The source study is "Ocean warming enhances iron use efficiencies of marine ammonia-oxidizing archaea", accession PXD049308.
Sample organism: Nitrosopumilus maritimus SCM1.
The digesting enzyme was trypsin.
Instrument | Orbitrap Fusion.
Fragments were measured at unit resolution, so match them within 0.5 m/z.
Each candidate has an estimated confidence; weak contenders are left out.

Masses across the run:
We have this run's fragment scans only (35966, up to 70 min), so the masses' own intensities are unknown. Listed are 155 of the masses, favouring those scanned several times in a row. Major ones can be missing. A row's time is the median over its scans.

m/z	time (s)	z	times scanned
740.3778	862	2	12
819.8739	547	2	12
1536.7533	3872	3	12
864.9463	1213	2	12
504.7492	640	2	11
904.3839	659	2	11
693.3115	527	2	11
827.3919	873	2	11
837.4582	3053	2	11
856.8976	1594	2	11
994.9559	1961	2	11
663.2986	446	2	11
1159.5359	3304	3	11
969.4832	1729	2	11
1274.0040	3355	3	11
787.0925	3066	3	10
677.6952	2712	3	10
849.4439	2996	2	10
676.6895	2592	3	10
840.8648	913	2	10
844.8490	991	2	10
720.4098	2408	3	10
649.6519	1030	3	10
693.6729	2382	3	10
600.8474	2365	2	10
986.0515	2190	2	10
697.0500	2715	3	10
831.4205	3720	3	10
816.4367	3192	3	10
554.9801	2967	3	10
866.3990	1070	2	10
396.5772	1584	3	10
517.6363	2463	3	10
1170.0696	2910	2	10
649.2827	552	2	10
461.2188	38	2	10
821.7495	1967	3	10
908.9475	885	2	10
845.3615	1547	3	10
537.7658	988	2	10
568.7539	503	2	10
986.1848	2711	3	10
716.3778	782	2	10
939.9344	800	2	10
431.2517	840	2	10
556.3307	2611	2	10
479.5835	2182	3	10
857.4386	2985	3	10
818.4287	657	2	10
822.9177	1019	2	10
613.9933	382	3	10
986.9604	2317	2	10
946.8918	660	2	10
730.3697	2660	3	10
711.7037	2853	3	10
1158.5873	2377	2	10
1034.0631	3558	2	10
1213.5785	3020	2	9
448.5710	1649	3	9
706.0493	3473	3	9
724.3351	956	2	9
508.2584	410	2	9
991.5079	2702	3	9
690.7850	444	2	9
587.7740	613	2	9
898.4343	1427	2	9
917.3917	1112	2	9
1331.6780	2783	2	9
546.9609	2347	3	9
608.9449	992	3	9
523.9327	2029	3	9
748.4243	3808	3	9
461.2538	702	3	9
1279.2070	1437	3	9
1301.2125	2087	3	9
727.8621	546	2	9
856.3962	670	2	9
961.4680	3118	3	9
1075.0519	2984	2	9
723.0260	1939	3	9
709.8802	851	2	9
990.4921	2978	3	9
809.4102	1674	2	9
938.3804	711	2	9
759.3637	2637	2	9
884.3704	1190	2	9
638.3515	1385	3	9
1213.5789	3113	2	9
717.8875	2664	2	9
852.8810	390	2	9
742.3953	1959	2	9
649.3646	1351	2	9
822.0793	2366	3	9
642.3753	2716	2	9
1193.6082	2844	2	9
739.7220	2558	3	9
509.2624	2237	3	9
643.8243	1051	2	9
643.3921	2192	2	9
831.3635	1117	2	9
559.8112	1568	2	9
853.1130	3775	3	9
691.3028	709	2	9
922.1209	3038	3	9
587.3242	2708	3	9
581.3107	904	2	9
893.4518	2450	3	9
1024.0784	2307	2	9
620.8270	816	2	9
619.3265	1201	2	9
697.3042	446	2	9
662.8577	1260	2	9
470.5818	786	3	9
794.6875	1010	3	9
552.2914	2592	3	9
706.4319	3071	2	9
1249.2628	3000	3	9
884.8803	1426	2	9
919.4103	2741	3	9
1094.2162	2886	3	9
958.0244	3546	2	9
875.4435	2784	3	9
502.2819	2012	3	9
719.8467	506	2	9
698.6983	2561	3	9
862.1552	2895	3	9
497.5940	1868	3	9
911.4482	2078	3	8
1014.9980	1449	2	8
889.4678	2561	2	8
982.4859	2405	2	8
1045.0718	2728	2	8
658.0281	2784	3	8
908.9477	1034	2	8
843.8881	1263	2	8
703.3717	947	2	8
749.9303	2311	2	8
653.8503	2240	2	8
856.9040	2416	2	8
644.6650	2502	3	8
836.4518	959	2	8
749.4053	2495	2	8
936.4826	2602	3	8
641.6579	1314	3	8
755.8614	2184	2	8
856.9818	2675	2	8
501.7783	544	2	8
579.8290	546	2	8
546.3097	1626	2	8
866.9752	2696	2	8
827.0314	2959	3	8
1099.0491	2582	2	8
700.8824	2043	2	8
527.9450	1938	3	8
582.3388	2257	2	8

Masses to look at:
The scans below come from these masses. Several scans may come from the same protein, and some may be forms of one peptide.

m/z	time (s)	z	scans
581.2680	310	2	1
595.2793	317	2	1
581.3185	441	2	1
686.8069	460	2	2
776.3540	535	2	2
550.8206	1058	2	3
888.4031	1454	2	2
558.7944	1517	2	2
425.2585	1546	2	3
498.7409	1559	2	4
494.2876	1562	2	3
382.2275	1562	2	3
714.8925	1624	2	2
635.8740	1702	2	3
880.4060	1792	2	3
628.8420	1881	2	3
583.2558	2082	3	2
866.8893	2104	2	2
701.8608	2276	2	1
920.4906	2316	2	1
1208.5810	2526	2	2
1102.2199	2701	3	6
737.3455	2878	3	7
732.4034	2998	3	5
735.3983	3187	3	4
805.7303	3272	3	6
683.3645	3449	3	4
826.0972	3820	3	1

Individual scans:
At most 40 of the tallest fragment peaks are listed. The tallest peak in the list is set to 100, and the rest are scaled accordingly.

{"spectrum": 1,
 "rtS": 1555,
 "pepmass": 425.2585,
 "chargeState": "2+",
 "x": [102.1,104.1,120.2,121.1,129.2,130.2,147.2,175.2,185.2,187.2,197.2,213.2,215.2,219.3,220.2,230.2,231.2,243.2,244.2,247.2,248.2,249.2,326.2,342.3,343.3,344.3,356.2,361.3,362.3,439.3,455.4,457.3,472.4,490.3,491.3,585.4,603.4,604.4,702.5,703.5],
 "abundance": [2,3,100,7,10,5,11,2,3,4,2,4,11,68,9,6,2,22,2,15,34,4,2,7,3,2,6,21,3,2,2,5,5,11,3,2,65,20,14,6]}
Best hit: FVLEITK
Posterior probability: 0.99
Assigned peaks: 219.3 -> a2+ | 603.4 -> y5+ | 248.2 -> y2+ | 361.3 -> y3+ | 604.4 -> y5+ 13C | 247.2 -> b2+ | 702.5 -> y6+ | 490.3 -> y4+ | 147.2 -> y1+ | 129.2 -> y1-H2O+ | 342.3 -> b3-H2O+ | 703.5 -> b6+ | 230.2 -> y2-H2O+ | 362.3 -> y3+ 13C | 491.3 -> y4+ 13C

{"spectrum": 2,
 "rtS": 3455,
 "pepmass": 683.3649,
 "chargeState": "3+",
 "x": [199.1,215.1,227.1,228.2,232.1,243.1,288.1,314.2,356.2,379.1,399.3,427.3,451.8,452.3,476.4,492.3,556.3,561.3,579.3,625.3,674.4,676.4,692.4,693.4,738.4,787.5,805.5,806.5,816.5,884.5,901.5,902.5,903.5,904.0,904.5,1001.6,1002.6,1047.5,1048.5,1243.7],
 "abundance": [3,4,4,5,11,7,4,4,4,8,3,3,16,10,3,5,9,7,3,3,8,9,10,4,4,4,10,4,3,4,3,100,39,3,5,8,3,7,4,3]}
Best hit: AC[Carbamidomethyl]FLSLLNQVPESLESLK
Posterior probability: 0.99
Assigned peaks: 902.5 -> y8+ | 903.5 -> y8+ 13C | 451.8 -> y8++ | 232.1 -> b2+ | 692.4 -> b6+ | 805.5 -> y7+ or b7+ | 676.4 -> y6+ | 556.3 -> y10-H2O++ | 674.4 -> b6-H2O+ | 379.1 -> b3+ | 1001.6 -> y9+ | 1047.5 -> b9+ | 561.3 -> b5-H2O+ | 492.3 -> b4+ | 884.5 -> y8-H2O+ | 1048.5 -> b9+ 13C | 693.4 -> b6+ 13C | 1002.6 -> y9+ 13C | 901.5 -> b8-H2O+ | 579.3 -> b5+ | 476.4 -> y4+

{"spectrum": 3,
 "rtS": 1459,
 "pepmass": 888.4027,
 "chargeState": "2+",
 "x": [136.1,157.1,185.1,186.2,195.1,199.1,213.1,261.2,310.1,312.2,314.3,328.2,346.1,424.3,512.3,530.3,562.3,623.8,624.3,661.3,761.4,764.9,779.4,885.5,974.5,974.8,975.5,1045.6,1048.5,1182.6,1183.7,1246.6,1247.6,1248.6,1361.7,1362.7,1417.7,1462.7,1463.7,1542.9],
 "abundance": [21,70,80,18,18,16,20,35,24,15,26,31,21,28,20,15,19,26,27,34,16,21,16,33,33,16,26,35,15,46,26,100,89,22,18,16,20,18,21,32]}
Best hit: AIETDPTYGM[Oxidation]AWYNK
Posterior probability: 0.98
Assigned peaks: 1246.6 -> y10+ | 1247.6 -> y10+ 13C | 185.1 -> b2+ | 157.1 -> a2+ | 261.2 -> y2+ | 885.5 -> y7+ | 424.3 -> y3+ | 623.8 -> y10++ | 314.3 -> b3+ | 136.1 -> Y immonium | 512.3 -> b5-H2O+ | 1361.7 -> y11+ | 1462.7 -> y12+ | 1362.7 -> y11+ 13C | 530.3 -> b5+ | 1048.5 -> y8+

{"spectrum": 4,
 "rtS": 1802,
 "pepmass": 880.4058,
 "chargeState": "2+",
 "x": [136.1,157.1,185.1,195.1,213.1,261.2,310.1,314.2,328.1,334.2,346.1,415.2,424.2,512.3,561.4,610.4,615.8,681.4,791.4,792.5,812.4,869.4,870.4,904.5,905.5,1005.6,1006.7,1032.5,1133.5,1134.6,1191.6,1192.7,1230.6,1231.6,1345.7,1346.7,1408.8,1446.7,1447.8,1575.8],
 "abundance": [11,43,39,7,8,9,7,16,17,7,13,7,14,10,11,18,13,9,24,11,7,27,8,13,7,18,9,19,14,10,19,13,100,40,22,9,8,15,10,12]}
Compared with scan 3, the neutral mass is about 15.99 Da lighter. The peaks in common include that scan's b2+, b3+, y2+ and y3+. Shifted by that mass, divided by the ion's charge: scan 3's y7+ to 869.4, y8+ to 1032.5, y10+ to 1230.6, y10++ to 615.8, y11+ to 1345.7.
Best hit: AIETDPTYGMAWYNK
Posterior probability: 0.99
Assigned peaks: 1230.6 -> y10+ | 157.1 -> a2+ | 1231.6 -> y10+ 13C | 185.1 -> b2+ | 869.4 -> y7+ | 1345.7 -> y11+ | 1032.5 -> y8+ | 610.4 -> y4+ | 314.2 -> b3+ | 1446.7 -> y12+ | 424.2 -> y3+ | 1133.5 -> y9+ | 615.8 -> y10++ | 1575.8 -> y13+ | 136.1 -> Y immonium | 512.3 -> b5-H2O+ | 1134.6 -> y9+ 13C | 1447.8 -> y12+ 13C | 1346.7 -> y11+ 13C | 261.2 -> y2+ | 681.4 -> y5+ | 870.4 -> y7+ 13C | 415.2 -> b4+ | 812.4 -> y6+

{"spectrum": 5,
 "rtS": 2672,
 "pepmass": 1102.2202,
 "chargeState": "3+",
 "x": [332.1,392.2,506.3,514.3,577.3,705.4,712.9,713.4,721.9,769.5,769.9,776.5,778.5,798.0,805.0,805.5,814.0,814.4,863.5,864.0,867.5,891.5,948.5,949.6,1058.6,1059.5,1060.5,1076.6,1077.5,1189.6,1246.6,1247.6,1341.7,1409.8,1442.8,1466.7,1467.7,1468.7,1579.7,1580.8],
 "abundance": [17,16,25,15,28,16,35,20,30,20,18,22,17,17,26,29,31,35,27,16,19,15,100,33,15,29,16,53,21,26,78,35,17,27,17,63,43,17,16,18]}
Best hit: DTDISLDPIKDQTIAVIGYGIQGDAQANNMK
Posterior probability: 0.99
Assigned peaks: 948.5 -> y9+ | 1246.6 -> y12+ | 1466.7 -> y14+ | 1076.6 -> y10+ | 1467.7 -> y14+ 13C | 1247.6 -> y12+ 13C | 949.6 -> y9+ 13C | 814.0 -> b15++ | 721.9 -> b13++ | 1059.5 -> y10-NH3+ | 577.3 -> y5+ | 863.5 -> b16++ | 1409.8 -> y13+ | 1189.6 -> y11+ | 805.0 -> b15-H2O++ | 506.3 -> y4+ | 776.5 -> y7+ | 1077.5 -> y10+ 13C | 1442.8 -> b13+ | 778.5 -> b14++ | 1341.7 -> b12+ | 332.1 -> b3+ | 1579.7 -> y15+ or b30++ | 1060.5 -> y10-NH3+ 13C | 705.4 -> y6+ | 392.2 -> y3+ | 891.5 -> y8+ | 514.3 -> b5-H2O+ | 1058.6 -> b20++ or y10-H2O+

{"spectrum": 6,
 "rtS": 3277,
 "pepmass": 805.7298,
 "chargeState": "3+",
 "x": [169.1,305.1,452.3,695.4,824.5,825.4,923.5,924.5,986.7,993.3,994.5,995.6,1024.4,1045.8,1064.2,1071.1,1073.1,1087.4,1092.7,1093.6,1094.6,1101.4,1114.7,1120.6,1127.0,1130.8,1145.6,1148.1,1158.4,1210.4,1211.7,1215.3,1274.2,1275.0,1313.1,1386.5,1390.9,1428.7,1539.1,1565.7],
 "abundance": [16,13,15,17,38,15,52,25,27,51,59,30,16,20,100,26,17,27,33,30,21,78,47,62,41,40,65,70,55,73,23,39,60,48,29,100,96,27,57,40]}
Best hit: ETYLDNFGTPAIVAVEQDFTGK
Posterior probability: 0.90
Assigned peaks: 994.5 -> y9+ | 923.5 -> y8+ | 824.5 -> y7+ | 995.6 -> y9+ 13C | 924.5 -> y8+ 13C | 695.4 -> y6+ | 1024.4 -> b9-NH3+ | 452.3 -> y4+ | 825.4 -> y7+ 13C | 305.1 -> y3+

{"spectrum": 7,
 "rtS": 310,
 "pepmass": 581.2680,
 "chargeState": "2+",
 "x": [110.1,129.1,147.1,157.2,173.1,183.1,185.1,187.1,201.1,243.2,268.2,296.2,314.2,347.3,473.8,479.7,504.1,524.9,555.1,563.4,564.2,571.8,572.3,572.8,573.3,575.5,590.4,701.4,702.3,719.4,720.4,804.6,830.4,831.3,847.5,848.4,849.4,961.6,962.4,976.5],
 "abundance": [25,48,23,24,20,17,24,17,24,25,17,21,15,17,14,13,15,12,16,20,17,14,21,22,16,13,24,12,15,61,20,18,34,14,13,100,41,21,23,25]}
Best hit: EAIEEENAEK
Posterior probability: 0.99
Assigned peaks: 848.4 -> y7+ | 719.4 -> y6+ | 129.1 -> y1-H2O+ | 849.4 -> y7+ 13C | 590.4 -> y5+ | 201.1 -> b2+ | 147.1 -> y1+ | 961.6 -> y8+ | 296.2 -> b3-H2O+ | 720.4 -> y6+ 13C | 173.1 -> a2+ | 183.1 -> b2-H2O+ | 347.3 -> y3+ | 314.2 -> b3+ | 702.3 -> y6-NH3+ | 701.4 -> b6+

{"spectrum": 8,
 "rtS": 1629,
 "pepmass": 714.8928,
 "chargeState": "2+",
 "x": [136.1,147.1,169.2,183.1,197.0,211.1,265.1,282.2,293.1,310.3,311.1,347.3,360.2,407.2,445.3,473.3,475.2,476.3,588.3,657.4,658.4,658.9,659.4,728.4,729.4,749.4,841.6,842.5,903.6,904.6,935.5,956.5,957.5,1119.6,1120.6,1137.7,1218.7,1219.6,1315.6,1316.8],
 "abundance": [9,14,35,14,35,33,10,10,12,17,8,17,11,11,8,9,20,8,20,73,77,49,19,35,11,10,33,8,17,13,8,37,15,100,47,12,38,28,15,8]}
Best hit: IPVYDLAPNVAEK
Posterior probability: 0.99
Assigned peaks: 1119.6 -> y10+ | 658.4 -> y12++ | 657.4 -> y6+ | 1120.6 -> y10+ 13C | 1218.7 -> y11+ | 956.5 -> y9+ | 728.4 -> y7+ | 211.1 -> b2+ | 841.6 -> y8+ | 1219.6 -> y11+ 13C | 588.3 -> b5+ | 347.3 -> y3+ | 310.3 -> b3+ | 957.5 -> y9+ 13C | 1315.6 -> y12+ | 183.1 -> a2+ | 147.1 -> y1+ | 729.4 -> y7+ 13C | 282.2 -> a3+ | 136.1 -> Y immonium | 473.3 -> b4+ | 1316.8 -> y12+ 13C | 445.3 -> a4+ | 842.5 -> y8+ 13C

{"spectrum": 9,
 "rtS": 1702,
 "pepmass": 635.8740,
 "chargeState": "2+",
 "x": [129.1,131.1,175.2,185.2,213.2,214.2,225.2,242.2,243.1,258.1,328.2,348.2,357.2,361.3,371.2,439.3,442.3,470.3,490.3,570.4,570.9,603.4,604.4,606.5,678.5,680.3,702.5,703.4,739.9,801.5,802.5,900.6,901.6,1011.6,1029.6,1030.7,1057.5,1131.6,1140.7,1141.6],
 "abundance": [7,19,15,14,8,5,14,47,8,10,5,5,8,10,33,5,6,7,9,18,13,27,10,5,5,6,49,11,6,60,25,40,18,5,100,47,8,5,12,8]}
Best hit: IQEVVVLESVR
Posterior probability: 0.99
Assigned peaks: 1029.6 -> y9+ | 801.5 -> y7+ | 702.5 -> y6+ | 1030.7 -> y9+ 13C | 242.2 -> b2+ | 900.6 -> y8+ | 371.2 -> b3+ | 603.4 -> y5+ | 802.5 -> y7+ 13C | 901.6 -> y8+ 13C | 570.4 -> y10-H2O++ | 175.2 -> y1+ | 225.2 -> b2-NH3+ | 1140.7 -> y10-NH3+ | 703.4 -> y6+ 13C | 604.4 -> y5+ 13C | 361.3 -> y3+ | 490.3 -> y4+ | 1141.6 -> y10-NH3+ 13C | 470.3 -> b4+ | 442.3 -> a4+ | 1011.6 -> y9-H2O+

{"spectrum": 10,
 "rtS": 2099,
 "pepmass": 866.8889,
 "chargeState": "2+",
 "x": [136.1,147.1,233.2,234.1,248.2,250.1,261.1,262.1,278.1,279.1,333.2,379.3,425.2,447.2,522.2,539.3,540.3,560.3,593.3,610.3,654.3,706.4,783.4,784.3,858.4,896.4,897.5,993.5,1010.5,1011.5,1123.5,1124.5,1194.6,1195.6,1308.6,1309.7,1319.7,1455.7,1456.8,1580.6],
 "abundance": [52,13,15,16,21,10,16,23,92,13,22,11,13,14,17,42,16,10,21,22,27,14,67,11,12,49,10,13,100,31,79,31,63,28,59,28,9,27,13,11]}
Best hit: YNFNALNIEDC[Carbamidomethyl]MTK
Posterior probability: 0.99
Assigned peaks: 1010.5 -> y8+ | 278.1 -> b2+ | 1123.5 -> y9+ | 783.4 -> y6+ | 1194.6 -> y10+ | 1308.6 -> y11+ | 896.4 -> y7+ | 539.3 -> y4+ or b4+ | 1011.5 -> y8+ 13C | 1124.5 -> y9+ 13C | 1195.6 -> y10+ 13C | 1309.7 -> y11+ 13C | 1455.7 -> y12+ | 654.3 -> y5+ | 610.3 -> b5+ | 593.3 -> b5-NH3+ | 248.2 -> y2+ | 522.2 -> b4-NH3+ or y4-NH3+ | 261.1 -> b2-NH3+ | 706.4 -> b6-NH3+ | 993.5 -> y8-NH3+ | 1456.8 -> y12+ 13C | 147.1 -> y1+ | 425.2 -> b3+ | 784.3 -> y6+ 13C | 379.3 -> y3+ | 897.5 -> y7+ 13C | 250.1 -> a2+

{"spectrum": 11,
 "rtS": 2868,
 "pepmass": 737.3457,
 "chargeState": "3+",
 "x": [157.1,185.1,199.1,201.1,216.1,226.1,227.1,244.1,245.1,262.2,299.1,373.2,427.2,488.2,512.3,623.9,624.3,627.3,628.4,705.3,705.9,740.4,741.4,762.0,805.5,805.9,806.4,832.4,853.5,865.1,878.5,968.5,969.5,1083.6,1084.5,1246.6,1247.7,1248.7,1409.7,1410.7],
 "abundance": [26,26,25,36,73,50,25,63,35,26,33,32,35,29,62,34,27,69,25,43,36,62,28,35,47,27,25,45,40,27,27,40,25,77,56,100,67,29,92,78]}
Best hit: NEEDLSLYYDDIIDHIDK
Posterior probability: 0.99
Assigned peaks: 1246.6 -> y10+ | 1409.7 -> y11+ | 1410.7 -> y11+ 13C | 1083.6 -> y9+ | 216.1 -> a2+ | 627.3 -> y5+ | 1247.7 -> y10+ 13C | 244.1 -> b2+ | 740.4 -> y6+ | 512.3 -> y4+ | 1084.5 -> y9+ 13C | 226.1 -> b2-H2O+ | 805.5 -> y13++ | 705.3 -> y11++ | 968.5 -> y8+ | 853.5 -> y7+ | 427.2 -> y7++ | 762.0 -> y12++ | 623.9 -> y10++ | 373.2 -> b3+ | 488.2 -> b4+ | 741.4 -> y6+ 13C | 262.2 -> y2+ | 969.5 -> y8+ 13C | 628.4 -> y5+ 13C

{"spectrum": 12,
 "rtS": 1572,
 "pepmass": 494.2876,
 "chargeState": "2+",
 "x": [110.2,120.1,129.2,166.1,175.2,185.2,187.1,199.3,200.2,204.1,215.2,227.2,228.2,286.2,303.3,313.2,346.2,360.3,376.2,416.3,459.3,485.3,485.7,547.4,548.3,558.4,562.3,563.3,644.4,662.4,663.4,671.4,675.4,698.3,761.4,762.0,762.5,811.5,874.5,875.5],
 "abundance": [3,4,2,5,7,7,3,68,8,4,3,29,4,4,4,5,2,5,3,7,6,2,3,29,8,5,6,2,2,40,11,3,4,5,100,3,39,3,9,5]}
Best hit: LIVDMIQR
Posterior probability: 0.99
Assigned peaks: 761.4 -> y6+ | 199.3 -> a2+ | 662.4 -> y5+ | 227.2 -> b2+ | 547.4 -> y4+ | 663.4 -> y5+ 13C | 874.5 -> y7+ | 548.3 -> y4+ 13C | 175.2 -> y1+ | 416.3 -> y3+ | 875.5 -> y7+ 13C | 286.2 -> y2-NH3+ | 303.3 -> y2+ | 485.3 -> parent-H2O++ | 644.4 -> y5-H2O+

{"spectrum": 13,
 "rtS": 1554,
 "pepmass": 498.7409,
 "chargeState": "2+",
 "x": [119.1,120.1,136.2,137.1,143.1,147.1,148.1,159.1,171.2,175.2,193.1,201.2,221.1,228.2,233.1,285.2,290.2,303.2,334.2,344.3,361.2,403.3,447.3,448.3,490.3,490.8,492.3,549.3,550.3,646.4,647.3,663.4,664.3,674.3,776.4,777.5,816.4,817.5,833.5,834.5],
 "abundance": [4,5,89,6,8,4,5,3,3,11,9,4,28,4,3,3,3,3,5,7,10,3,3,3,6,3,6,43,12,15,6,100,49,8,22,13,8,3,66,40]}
Best hit: YGINGMWR
Posterior probability: 0.99
Assigned peaks: 663.4 -> y5+ | 833.5 -> y7+ | 664.3 -> y5+ 13C | 549.3 -> y4+ | 834.5 -> y7+ 13C | 221.1 -> b2+ | 776.4 -> y6+ | 646.4 -> y5-NH3+ | 777.5 -> y6+ 13C | 550.3 -> y4+ 13C | 175.2 -> y1+ | 361.2 -> y2+ | 193.1 -> a2+ | 816.4 -> y7-NH3+ | 344.3 -> y2-NH3+ | 492.3 -> y3+ | 647.3 -> y5-NH3+ 13C | 334.2 -> b3+ | 159.1 -> W immonium | 817.5 -> y7-NH3+ 13C | 448.3 -> b4+

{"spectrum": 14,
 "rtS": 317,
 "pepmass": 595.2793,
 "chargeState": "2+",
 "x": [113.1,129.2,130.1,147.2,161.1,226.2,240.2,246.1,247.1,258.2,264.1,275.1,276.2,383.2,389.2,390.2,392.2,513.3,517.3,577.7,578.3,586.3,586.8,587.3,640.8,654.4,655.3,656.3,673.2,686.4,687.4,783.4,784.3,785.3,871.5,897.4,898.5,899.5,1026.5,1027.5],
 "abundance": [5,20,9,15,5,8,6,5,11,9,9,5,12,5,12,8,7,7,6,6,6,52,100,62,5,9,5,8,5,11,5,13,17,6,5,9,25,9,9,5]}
Best hit: QYDEHQIEK
Posterior probability: 0.99
Assigned peaks: 586.3 -> parent-H2O++ | 898.5 -> y7+ | 129.2 -> y1-H2O+ | 784.3 -> b6-NH3+ | 147.2 -> y1+ | 783.4 -> y6+ or b6-H2O+ | 389.2 -> y3+ | 276.2 -> y2+ | 258.2 -> y2-H2O+ | 654.4 -> y5+ | 264.1 -> a2+ | 1026.5 -> b8-NH3+ | 897.4 -> b7-NH3+ | 899.5 -> y7+ 13C | 656.3 -> b5-NH3+ | 785.3 -> b6-NH3+ 13C | 517.3 -> y4+ | 275.1 -> b2-NH3+ | 1027.5 -> b8-NH3+ 13C | 383.2 -> y6-H2O++ | 673.2 -> b5+

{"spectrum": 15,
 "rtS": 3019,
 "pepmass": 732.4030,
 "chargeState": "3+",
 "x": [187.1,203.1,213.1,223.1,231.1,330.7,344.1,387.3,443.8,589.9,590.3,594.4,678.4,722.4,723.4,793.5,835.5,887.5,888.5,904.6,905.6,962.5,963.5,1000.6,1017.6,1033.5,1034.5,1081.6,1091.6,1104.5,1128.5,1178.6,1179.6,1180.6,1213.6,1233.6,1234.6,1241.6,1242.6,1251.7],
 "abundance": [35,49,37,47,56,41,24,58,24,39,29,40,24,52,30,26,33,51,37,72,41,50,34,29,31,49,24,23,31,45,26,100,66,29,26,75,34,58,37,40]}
Best hit: QADIIHILIPDMIQGQVYK
Posterior probability: 0.90
Assigned peaks: 1178.6 -> y10+ | 904.6 -> b8+ | 1179.6 -> y10+ 13C | 722.4 -> y6+ | 905.6 -> b8+ 13C | 594.4 -> y5+ | 589.9 -> y10++ | 835.5 -> y7+ | 1017.6 -> b9+ | 723.4 -> y6+ 13C | 1000.6 -> b9-NH3+ | 678.4 -> b6+ | 443.8 -> b8-H2O++ | 1081.6 -> y9+

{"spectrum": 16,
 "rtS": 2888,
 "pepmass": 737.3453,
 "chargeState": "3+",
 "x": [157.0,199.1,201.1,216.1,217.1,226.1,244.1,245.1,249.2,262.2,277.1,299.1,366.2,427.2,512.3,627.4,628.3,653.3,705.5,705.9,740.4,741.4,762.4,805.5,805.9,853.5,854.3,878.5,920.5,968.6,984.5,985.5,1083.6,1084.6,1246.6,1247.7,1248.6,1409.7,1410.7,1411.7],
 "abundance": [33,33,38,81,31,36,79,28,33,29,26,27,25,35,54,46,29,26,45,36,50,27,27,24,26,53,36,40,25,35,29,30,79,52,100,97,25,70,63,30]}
Same precursor as scan 11 and at about the same time. Recurring here: scan 11's y7+, y7++, y8+, y9+, y10+, y11+, y11++ and y13++.
Best hit: NEEDLSLYYDDIIDHIDK
Posterior probability: 0.99
Assigned peaks: 1246.6 -> y10+ | 1247.7 -> y10+ 13C | 216.1 -> a2+ | 1083.6 -> y9+ | 244.1 -> b2+ | 1409.7 -> y11+ | 1410.7 -> y11+ 13C | 512.3 -> y4+ | 853.5 -> y7+ | 1084.6 -> y9+ 13C | 740.4 -> y6+ | 627.4 -> y5+ | 705.5 -> y11++ | 854.3 -> y7+ 13C | 968.6 -> y8+ | 427.2 -> y7++ | 262.2 -> y2+ | 984.5 -> y16++ | 741.4 -> y6+ 13C | 805.5 -> y13++

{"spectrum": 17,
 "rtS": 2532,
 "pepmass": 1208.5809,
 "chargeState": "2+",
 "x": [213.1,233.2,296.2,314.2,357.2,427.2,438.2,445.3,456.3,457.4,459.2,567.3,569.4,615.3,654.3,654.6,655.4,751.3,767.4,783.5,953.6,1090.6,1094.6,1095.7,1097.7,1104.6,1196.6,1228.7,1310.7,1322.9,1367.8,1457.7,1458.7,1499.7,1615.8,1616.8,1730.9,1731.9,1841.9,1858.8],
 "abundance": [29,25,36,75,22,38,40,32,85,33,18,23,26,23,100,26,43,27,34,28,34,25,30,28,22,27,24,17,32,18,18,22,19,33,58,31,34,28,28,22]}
Best hit: VLTMIQDGTFNNEWISEYQK
Posterior probability: 0.99
Assigned peaks: 654.3 -> y5+ | 314.2 -> b3+ | 1615.8 -> y13+ | 438.2 -> y3+ | 427.2 -> b4-H2O+ | 296.2 -> b3-H2O+ | 953.6 -> y7+ | 767.4 -> y6+ | 1730.9 -> y14+ | 445.3 -> b4+ | 1310.7 -> y10+ | 1616.8 -> y13+ 13C | 213.1 -> b2+ | 1841.9 -> y15-NH3+ | 783.5 -> b7-H2O+ | 1731.9 -> y14+ 13C | 1196.6 -> y9+ | 567.3 -> y4+ | 1858.8 -> y15+ | 1457.7 -> y11+ | 1458.7 -> y11+ 13C

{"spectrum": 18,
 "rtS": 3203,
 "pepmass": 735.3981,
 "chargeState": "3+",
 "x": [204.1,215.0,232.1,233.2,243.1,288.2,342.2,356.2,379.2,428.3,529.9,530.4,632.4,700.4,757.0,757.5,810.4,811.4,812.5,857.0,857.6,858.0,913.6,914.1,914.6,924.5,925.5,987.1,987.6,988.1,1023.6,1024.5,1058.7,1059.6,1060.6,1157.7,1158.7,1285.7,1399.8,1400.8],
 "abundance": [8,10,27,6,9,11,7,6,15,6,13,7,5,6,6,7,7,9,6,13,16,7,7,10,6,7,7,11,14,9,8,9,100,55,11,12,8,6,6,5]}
Compared with scan 2, the neutral mass is about 156.10 Da heavier. Shared peaks include scan 2's b2+ and b3+. Shifted by that mass, divided by the ion's charge: scan 2's y4+ to 632.4 (y5+ here), y8+ to 1058.7 (y9+ here), y8++ to 529.9 (y9++ here), y9+ to 1157.7 (y10+ here).
Best hit: AC[Carbamidomethyl]FLSLLNQVPESLESLKR
Posterior probability: 0.99
Assigned peaks: 1058.7 -> y9+ | 1059.6 -> y9+ 13C | 232.1 -> b2+ | 379.2 -> b3+ | 857.0 -> y15++ | 529.9 -> y9++ | 1157.7 -> y10+ | 987.1 -> y17++ | 215.0 -> b2-NH3+ | 1158.7 -> y10+ 13C | 204.1 -> a2+ | 913.6 -> y16++ | 700.4 -> y12++ | 757.0 -> y13++ | 1399.8 -> y12+ | 1285.7 -> y11+ | 632.4 -> y5+ | 1400.8 -> y12+ 13C

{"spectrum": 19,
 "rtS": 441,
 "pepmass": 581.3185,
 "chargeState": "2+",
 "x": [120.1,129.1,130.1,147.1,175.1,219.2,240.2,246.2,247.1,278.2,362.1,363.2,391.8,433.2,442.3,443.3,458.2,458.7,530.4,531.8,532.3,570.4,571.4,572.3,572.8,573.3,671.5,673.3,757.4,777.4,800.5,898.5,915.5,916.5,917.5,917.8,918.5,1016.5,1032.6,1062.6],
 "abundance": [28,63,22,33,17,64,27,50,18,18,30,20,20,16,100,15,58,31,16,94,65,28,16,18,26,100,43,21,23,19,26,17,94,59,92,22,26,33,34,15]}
Best hit: VFDETKPVAR
Posterior probability: 0.99
Assigned peaks: 442.3 -> y4+ | 531.8 -> y9++ | 915.5 -> y8+ | 219.2 -> a2+ | 458.2 -> y8++ | 246.2 -> y2+ | 671.5 -> y6+ | 362.1 -> b3+ | 120.1 -> F immonium | 570.4 -> y5+ | 800.5 -> y7+ | 391.8 -> y7-H2O++ | 572.3 -> parent-H2O++ | 175.1 -> y1+ | 898.5 -> b8-H2O+ or y8-NH3+ | 1062.6 -> y9+ | 443.3 -> y4+ 13C

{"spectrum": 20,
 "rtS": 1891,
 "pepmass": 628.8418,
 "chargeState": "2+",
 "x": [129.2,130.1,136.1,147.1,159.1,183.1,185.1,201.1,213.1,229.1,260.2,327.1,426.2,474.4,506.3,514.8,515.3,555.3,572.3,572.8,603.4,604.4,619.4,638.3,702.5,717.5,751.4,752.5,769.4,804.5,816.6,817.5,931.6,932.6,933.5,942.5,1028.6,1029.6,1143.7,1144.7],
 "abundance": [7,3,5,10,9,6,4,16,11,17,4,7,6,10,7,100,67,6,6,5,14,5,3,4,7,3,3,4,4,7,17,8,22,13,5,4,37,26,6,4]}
Best hit: IDPDNVETLLK
Posterior probability: 0.99
Assigned peaks: 514.8 -> y9++ | 1028.6 -> y9+ | 1029.6 -> y9+ 13C | 931.6 -> y8+ | 229.1 -> b2+ | 816.6 -> y7+ | 201.1 -> a2+ | 603.4 -> y5+ | 932.6 -> y8+ 13C | 147.1 -> y1+ | 474.4 -> y4+ | 817.5 -> y7+ 13C | 129.2 -> y1-H2O+ | 702.5 -> y6+ | 572.3 -> y10++ | 1143.7 -> y10+ | 555.3 -> b5+ | 604.4 -> y5+ 13C | 1144.7 -> y10+ 13C | 260.2 -> y2+

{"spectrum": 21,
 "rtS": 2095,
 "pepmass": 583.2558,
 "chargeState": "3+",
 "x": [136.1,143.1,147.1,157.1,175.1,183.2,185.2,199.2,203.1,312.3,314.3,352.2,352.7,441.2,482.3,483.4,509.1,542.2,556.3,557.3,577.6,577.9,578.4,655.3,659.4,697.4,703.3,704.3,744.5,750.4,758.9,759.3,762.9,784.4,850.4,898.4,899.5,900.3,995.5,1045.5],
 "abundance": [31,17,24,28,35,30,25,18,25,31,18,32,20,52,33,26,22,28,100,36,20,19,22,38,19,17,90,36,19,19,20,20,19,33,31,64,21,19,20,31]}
Best hit: SGEHMIENFFDEHR
Posterior probability: 0.99
Assigned peaks: 556.3 -> y4+ | 703.3 -> y5+ | 898.4 -> b8+ | 441.2 -> y3+ | 655.3 -> b6+ | 557.3 -> y4+ 13C | 704.3 -> y5+ 13C | 175.1 -> y1+ | 784.4 -> b7+ | 352.2 -> y5++ | 1045.5 -> b9+ | 850.4 -> y6+ | 312.3 -> y2+ | 542.2 -> b5+ | 899.5 -> b8+ 13C | 577.6 -> parent-H2O+++

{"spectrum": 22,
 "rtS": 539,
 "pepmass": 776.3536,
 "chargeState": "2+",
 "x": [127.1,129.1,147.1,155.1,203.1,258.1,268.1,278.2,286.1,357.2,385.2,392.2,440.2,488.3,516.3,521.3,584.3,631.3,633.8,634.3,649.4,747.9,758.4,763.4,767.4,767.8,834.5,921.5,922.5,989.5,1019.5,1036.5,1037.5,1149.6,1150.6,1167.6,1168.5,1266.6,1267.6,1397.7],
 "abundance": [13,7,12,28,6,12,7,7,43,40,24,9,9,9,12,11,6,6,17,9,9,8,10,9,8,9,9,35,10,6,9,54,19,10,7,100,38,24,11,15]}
Best hit: GPMVMDSANKENMK
Posterior probability: 0.99
Assigned peaks: 1167.6 -> y10+ | 1036.5 -> y9+ | 286.1 -> b3+ | 357.2 -> a4+ | 1168.5 -> y10+ 13C | 921.5 -> y8+ | 155.1 -> b2+ | 1266.6 -> y11+ | 385.2 -> b4+ | 1037.5 -> y9+ 13C | 633.8 -> y11++ | 1397.7 -> y12+ | 127.1 -> a2+ | 258.1 -> a3+ | 147.1 -> y1+ | 516.3 -> b5+ | 521.3 -> y4+ | 1267.6 -> y11+ 13C | 922.5 -> y8+ 13C | 1149.6 -> y10-H2O+ | 392.2 -> y3+ | 1019.5 -> y9-NH3+ | 763.4 -> y6+ | 834.5 -> y7+ | 649.4 -> y5+ | 488.3 -> a5+ | 747.9 -> y13++ | 767.4 -> parent-H2O++ | 129.1 -> y1-H2O+ | 278.2 -> y2+ | 268.1 -> b3-H2O+ | 584.3 -> y10++

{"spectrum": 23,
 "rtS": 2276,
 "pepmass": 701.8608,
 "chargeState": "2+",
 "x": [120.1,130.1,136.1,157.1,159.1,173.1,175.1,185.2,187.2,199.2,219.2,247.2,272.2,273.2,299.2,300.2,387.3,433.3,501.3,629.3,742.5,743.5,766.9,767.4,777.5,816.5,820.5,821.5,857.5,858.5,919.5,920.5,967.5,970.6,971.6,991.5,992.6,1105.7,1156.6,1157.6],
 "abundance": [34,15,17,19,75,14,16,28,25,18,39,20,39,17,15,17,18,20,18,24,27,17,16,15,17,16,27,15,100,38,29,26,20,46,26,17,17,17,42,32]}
Best hit: FVWIDLQNPDR
Posterior probability: 0.99
Assigned peaks: 857.5 -> y7+ | 159.1 -> W immonium | 970.6 -> y8+ | 1156.6 -> y9+ | 219.2 -> a2+ | 272.2 -> y2-H2O+ | 858.5 -> y7+ 13C | 1157.6 -> y9+ 13C | 742.5 -> y6+ | 971.6 -> y8+ 13C | 629.3 -> y5+ | 433.3 -> b3+ | 247.2 -> b2+ | 157.1 -> y1-H2O+ | 501.3 -> y4+ | 387.3 -> y3+ | 743.5 -> y6+ 13C | 175.1 -> y1+

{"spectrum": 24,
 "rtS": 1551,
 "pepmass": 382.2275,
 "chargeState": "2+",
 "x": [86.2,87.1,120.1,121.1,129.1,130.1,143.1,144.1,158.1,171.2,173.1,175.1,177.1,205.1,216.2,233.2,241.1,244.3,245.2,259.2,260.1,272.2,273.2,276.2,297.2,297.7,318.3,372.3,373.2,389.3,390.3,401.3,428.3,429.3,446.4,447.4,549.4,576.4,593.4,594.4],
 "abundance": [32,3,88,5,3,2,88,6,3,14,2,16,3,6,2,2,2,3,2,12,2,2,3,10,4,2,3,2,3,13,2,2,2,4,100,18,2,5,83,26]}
Best hit: GLFGITR
Posterior probability: 0.99
Assigned peaks: 446.4 -> y4+ | 120.1 -> F immonium | 143.1 -> a2+ | 593.4 -> y5+ | 86.2 -> L/I immonium | 594.4 -> y5+ 13C | 447.4 -> y4+ 13C | 175.1 -> y1+ | 171.2 -> b2+ | 389.3 -> y3+ | 259.2 -> y2-NH3+ | 276.2 -> y2+ | 576.4 -> y5-NH3+ | 297.2 -> y5++ | 429.3 -> y4-NH3+ | 158.1 -> y1-NH3+ | 373.2 -> parent-H2O++ | 318.3 -> b3+ | 428.3 -> y4-H2O+ | 390.3 -> y3+ 13C

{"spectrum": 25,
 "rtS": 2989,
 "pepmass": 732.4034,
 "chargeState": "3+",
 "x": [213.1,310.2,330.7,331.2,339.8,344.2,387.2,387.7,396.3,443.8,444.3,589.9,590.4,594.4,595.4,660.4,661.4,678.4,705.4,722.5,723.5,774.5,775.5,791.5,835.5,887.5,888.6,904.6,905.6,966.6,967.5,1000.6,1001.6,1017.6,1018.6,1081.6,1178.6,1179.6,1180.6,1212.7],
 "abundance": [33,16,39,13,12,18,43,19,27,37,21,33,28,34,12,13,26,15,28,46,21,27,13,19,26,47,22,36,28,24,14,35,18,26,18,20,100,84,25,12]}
The same precursor as scan 15. Recurring here: scan 15's b8+, b9+, y5+, y6+, y7+, y9+, y10+ and y10++.
Best hit: QADIIHILIPDMIQGQVYK
Posterior probability: 0.99
Assigned peaks: 1178.6 -> y10+ | 1179.6 -> y10+ 13C | 887.5 -> b8-NH3+ | 722.5 -> y6+ | 904.6 -> b8+ | 594.4 -> y5+ | 589.9 -> y10++ | 705.4 -> y6-NH3+ | 396.3 -> b7++ | 774.5 -> b7-NH3+ | 1017.6 -> b9+ | 835.5 -> y7+ | 661.4 -> b6-NH3+ | 966.6 -> y8+ | 888.6 -> b8-NH3+ 13C | 723.5 -> y6+ 13C | 1081.6 -> y9+ | 791.5 -> b7+ | 1018.6 -> b9+ 13C | 310.2 -> y2+ | 678.4 -> b6+ | 967.5 -> y8+ 13C | 660.4 -> b6-H2O+ | 775.5 -> b7-NH3+ 13C | 595.4 -> y5+ 13C | 339.8 -> b6++ | 1212.7 -> b11-NH3+

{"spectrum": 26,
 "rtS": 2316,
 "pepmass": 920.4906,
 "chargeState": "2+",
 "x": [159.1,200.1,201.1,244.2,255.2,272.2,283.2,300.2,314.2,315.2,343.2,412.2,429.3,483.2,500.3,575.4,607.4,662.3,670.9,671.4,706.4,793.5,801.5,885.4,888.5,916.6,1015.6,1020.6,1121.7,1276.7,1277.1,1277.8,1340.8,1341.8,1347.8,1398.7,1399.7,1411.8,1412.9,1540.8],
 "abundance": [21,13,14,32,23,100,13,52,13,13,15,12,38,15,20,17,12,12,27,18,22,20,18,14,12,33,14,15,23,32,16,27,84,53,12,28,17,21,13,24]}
Best hit: WIEAPNNVDLIM[Oxidation]IAPK
Posterior probability: 0.99
Assigned peaks: 272.2 -> a2+ | 1340.8 -> y12+ | 1341.8 -> y12+ 13C | 300.2 -> b2+ | 429.3 -> b3+ | 916.6 -> y8+ | 244.2 -> y2+ | 670.9 -> y12++ | 1540.8 -> y14+ | 706.4 -> y13++ | 1411.8 -> y13+ | 500.3 -> b4+ | 801.5 -> y7+ | 575.4 -> y5+ | 483.2 -> b4-NH3+ | 1015.6 -> y9+ | 315.2 -> y3+ | 283.2 -> b2-NH3+ | 1412.9 -> y13+ 13C | 412.2 -> b3-NH3+

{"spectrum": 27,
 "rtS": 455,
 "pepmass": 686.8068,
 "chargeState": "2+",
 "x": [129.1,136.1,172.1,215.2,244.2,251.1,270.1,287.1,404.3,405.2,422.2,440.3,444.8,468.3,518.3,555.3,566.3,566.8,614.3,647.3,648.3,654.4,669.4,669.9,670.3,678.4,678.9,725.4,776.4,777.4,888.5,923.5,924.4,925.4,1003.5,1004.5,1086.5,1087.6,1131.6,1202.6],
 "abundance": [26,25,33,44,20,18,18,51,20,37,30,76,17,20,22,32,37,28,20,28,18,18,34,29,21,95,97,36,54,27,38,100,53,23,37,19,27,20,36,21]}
Best hit: GNDYFEENKEK
Posterior probability: 0.99
Assigned peaks: 923.5 -> y7+ | 776.4 -> y6+ | 924.4 -> y7+ 13C | 287.1 -> b3+ | 172.1 -> b2+ | 422.2 -> a4+ | 647.3 -> y5+ | 777.4 -> y6+ 13C | 1086.5 -> y8+ | 129.1 -> y1-H2O+ | 136.1 -> Y immonium | 518.3 -> y4+ | 404.3 -> y3+ | 1087.6 -> y8+ 13C | 270.1 -> b3-NH3+

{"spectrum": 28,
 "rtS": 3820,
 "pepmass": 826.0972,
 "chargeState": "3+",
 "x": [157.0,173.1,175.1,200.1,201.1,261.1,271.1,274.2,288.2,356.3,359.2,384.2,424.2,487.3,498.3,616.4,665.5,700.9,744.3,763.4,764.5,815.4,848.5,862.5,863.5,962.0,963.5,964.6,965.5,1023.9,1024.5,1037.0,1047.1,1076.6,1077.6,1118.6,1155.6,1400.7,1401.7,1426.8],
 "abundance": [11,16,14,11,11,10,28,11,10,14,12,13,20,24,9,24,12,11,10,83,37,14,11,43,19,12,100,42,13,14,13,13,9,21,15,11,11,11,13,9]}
Best hit: GVNLMADEKLEEAITVFEQALR
Posterior probability: 0.99
Assigned peaks: 963.5 -> y8+ | 763.4 -> y6+ | 862.5 -> y7+ | 964.6 -> y8+ 13C | 764.5 -> y6+ 13C | 271.1 -> b3+ | 487.3 -> y4+ | 616.4 -> y5+ | 1076.6 -> y9+ | 863.5 -> y7+ 13C | 1077.6 -> y9+ 13C | 175.1 -> y1+ | 815.4 -> y14-NH3++ or y14-H2O++ | 356.3 -> a4+ | 384.2 -> b4+ | 665.5 -> b12++ | 359.2 -> y3+ | 848.5 -> b16-H2O++ | 157.0 -> b2+ or y1-H2O+ | 1400.7 -> b13+ | 700.9 -> b13++ | 288.2 -> y2+ | 1047.1 -> y18++ | 498.3 -> b5-NH3+

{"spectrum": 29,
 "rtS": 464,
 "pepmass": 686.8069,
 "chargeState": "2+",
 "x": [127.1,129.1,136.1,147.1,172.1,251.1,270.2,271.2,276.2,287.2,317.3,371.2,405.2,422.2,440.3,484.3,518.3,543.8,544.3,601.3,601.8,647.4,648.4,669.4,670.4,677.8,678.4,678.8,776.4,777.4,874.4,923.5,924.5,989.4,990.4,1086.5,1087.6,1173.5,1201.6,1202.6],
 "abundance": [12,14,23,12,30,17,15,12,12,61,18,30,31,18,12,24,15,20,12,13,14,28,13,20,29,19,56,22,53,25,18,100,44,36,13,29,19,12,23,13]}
Same precursor as scan 27 and at about the same time. Shared peaks include scan 27's b2+, b3+, y4+, y5+, y6+, y7+ and y8+.
Best hit: GNDYFEENKEK
Posterior probability: 0.99
Assigned peaks: 923.5 -> y7+ | 287.2 -> b3+ | 776.4 -> y6+ | 924.5 -> y7+ 13C | 172.1 -> b2+ | 1086.5 -> y8+ | 647.4 -> y5+ | 777.4 -> y6+ 13C | 1201.6 -> y9+ | 136.1 -> Y immonium | 543.8 -> y8++ | 677.8 -> parent-H2O++ | 1087.6 -> y8+ 13C | 422.2 -> a4+ | 518.3 -> y4+ | 270.2 -> b3-NH3+ | 129.1 -> y1-H2O+ | 601.3 -> y9++ | 648.4 -> y5+ 13C | 1202.6 -> y9+ 13C | 276.2 -> y2+ | 147.1 -> y1+

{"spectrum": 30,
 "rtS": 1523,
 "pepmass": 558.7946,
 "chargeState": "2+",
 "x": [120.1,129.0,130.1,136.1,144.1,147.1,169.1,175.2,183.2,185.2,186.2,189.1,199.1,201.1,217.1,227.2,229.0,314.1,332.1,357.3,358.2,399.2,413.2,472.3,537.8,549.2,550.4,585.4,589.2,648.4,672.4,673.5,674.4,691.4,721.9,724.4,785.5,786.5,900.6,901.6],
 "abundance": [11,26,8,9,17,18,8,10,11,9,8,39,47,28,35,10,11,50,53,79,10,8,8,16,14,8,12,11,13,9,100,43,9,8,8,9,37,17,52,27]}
Best hit: DTDISLDPIK
Posterior probability: 0.99
Assigned peaks: 672.4 -> y6+ | 357.3 -> y3+ | 332.1 -> b3+ | 900.6 -> y8+ | 314.1 -> b3-H2O+ | 199.1 -> b2-H2O+ | 673.5 -> y6+ 13C | 189.1 -> a2+ | 785.5 -> y7+ | 217.1 -> b2+ | 901.6 -> y8+ 13C | 129.0 -> y1-H2O+ | 147.1 -> y1+ | 786.5 -> y7+ 13C | 472.3 -> y4+ | 585.4 -> y5+ | 358.2 -> y3+ 13C

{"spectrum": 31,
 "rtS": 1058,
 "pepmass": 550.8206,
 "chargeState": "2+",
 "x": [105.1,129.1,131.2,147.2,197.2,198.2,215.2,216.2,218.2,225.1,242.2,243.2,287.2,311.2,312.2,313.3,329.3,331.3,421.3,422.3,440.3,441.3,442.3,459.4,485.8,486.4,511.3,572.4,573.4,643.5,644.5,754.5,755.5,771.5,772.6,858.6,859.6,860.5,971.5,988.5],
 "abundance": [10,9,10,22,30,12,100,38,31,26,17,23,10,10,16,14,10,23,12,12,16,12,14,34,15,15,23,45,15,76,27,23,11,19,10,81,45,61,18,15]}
Best hit: ELSQAIQIAK
Posterior probability: 0.99
Assigned peaks: 215.2 -> a2+ | 858.6 -> y8+ | 643.5 -> y6+ | 572.4 -> y5+ | 859.6 -> y8+ 13C | 459.4 -> y4+ | 218.2 -> y2+ | 644.5 -> y6+ 13C | 225.1 -> b2-H2O+ | 511.3 -> b5-H2O+ | 331.3 -> y3+ | 754.5 -> y7-NH3+ | 243.2 -> b2+ | 147.2 -> y1+ | 771.5 -> y7+ | 971.5 -> y9+ | 312.2 -> b3-H2O+ | 440.3 -> b4-H2O+ | 486.4 -> y9++ | 573.4 -> y5+ 13C | 442.3 -> y4-NH3+ | 755.5 -> y7-NH3+ 13C | 772.6 -> y7+ 13C | 129.1 -> y1-H2O+

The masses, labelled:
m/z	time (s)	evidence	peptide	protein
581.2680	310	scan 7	EAIEEENAEK	Tetratricopeptide TPR_2 repeat protein (A9A488)
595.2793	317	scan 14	QYDEHQIEK	ilvC
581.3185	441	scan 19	VFDETKPVAR	Mg2 transporter protein CorA family protein (A9A415)
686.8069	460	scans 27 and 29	GNDYFEENKEK	Tetratricopeptide TPR_2 repeat protein (A9A488)
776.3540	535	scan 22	GPMVMDSANKENMK	ilvC
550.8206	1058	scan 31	ELSQAIQIAK	Tetratricopeptide TPR_2 repeat protein (A9A488)
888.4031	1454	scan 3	AIETDPTYGM[Oxidation]AWYNK	Tetratricopeptide TPR_2 repeat protein (A9A488)
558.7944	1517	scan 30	DTDISLDPIK	ilvC
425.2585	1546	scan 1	FVLEITK	Mg2 transporter protein CorA family protein (A9A415)
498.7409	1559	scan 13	YGINGMWR	ilvC
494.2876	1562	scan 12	LIVDMIQR	ilvC
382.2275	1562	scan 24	GLFGITR	Tetratricopeptide TPR_2 repeat protein (A9A488)
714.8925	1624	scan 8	IPVYDLAPNVAEK	Tetratricopeptide TPR_2 repeat protein (A9A488)
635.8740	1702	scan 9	IQEVVVLESVR	Tetratricopeptide TPR_2 repeat protein (A9A488)
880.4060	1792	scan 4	AIETDPTYGMAWYNK	Tetratricopeptide TPR_2 repeat protein (A9A488)
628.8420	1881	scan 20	IDPDNVETLLK	Tetratricopeptide TPR_2 repeat protein (A9A488)
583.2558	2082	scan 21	SGEHMIENFFDEHR	Tetratricopeptide TPR_2 repeat protein (A9A488)
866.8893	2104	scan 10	YNFNALNIEDC[Carbamidomethyl]MTK	Mg2 transporter protein CorA family protein (A9A415)
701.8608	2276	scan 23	FVWIDLQNPDR	Mg2 transporter protein CorA family protein (A9A415)
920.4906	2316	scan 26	WIEAPNNVDLIM[Oxidation]IAPK	ilvC
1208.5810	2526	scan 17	VLTMIQDGTFNNEWISEYQK	ilvC
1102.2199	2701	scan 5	DTDISLDPIKDQTIAVIGYGIQGDAQANNMK	ilvC
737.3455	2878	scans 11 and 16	NEEDLSLYYDDIIDHIDK	Mg2 transporter protein CorA family protein (A9A415)
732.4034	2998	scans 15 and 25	QADIIHILIPDMIQGQVYK	ilvC
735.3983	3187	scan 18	AC[Carbamidomethyl]FLSLLNQVPESLESLKR	Tetratricopeptide TPR_2 repeat protein (A9A488)
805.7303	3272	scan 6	ETYLDNFGTPAIVAVEQDFTGK	ilvC
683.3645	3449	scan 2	AC[Carbamidomethyl]FLSLLNQVPESLESLK	Tetratricopeptide TPR_2 repeat protein (A9A488)
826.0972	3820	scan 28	GVNLMADEKLEEAITVFEQALR	Tetratricopeptide TPR_2 repeat protein (A9A488)

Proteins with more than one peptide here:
- Scans 1, 10, 11, 16, 19 and 23: 5 peptides of Mg2 transporter protein CorA family protein (Nmar_0303, A9A415). These scans cover residues 33-43, 53-66, 177-186, 208-214 and 223-240 of its 340 residues.
- Scans 2, 3, 4, 7, 8, 9, 18, 20, 21, 24, 27, 28, 29 and 31: 12 peptides of Tetratricopeptide TPR_2 repeat protein (Nmar_0681, A9A488). These scans cover residues 43-75, 130-163, 193-203, 248-260, 267-273, 285-304, 318-331 and 344-354 of its 375 residues.
- Scans 5, 6, 12, 13, 14, 15, 17, 22, 25, 26 and 30: 10 peptides of Ketol-acid reductoisomerase (NADP(+)) (ilvC, A9A2E4). These scans cover residues 7-37, 73-91, 116-131, 139-160, 234-249, 263-276, 278-297 and 309-317 of its 332 residues.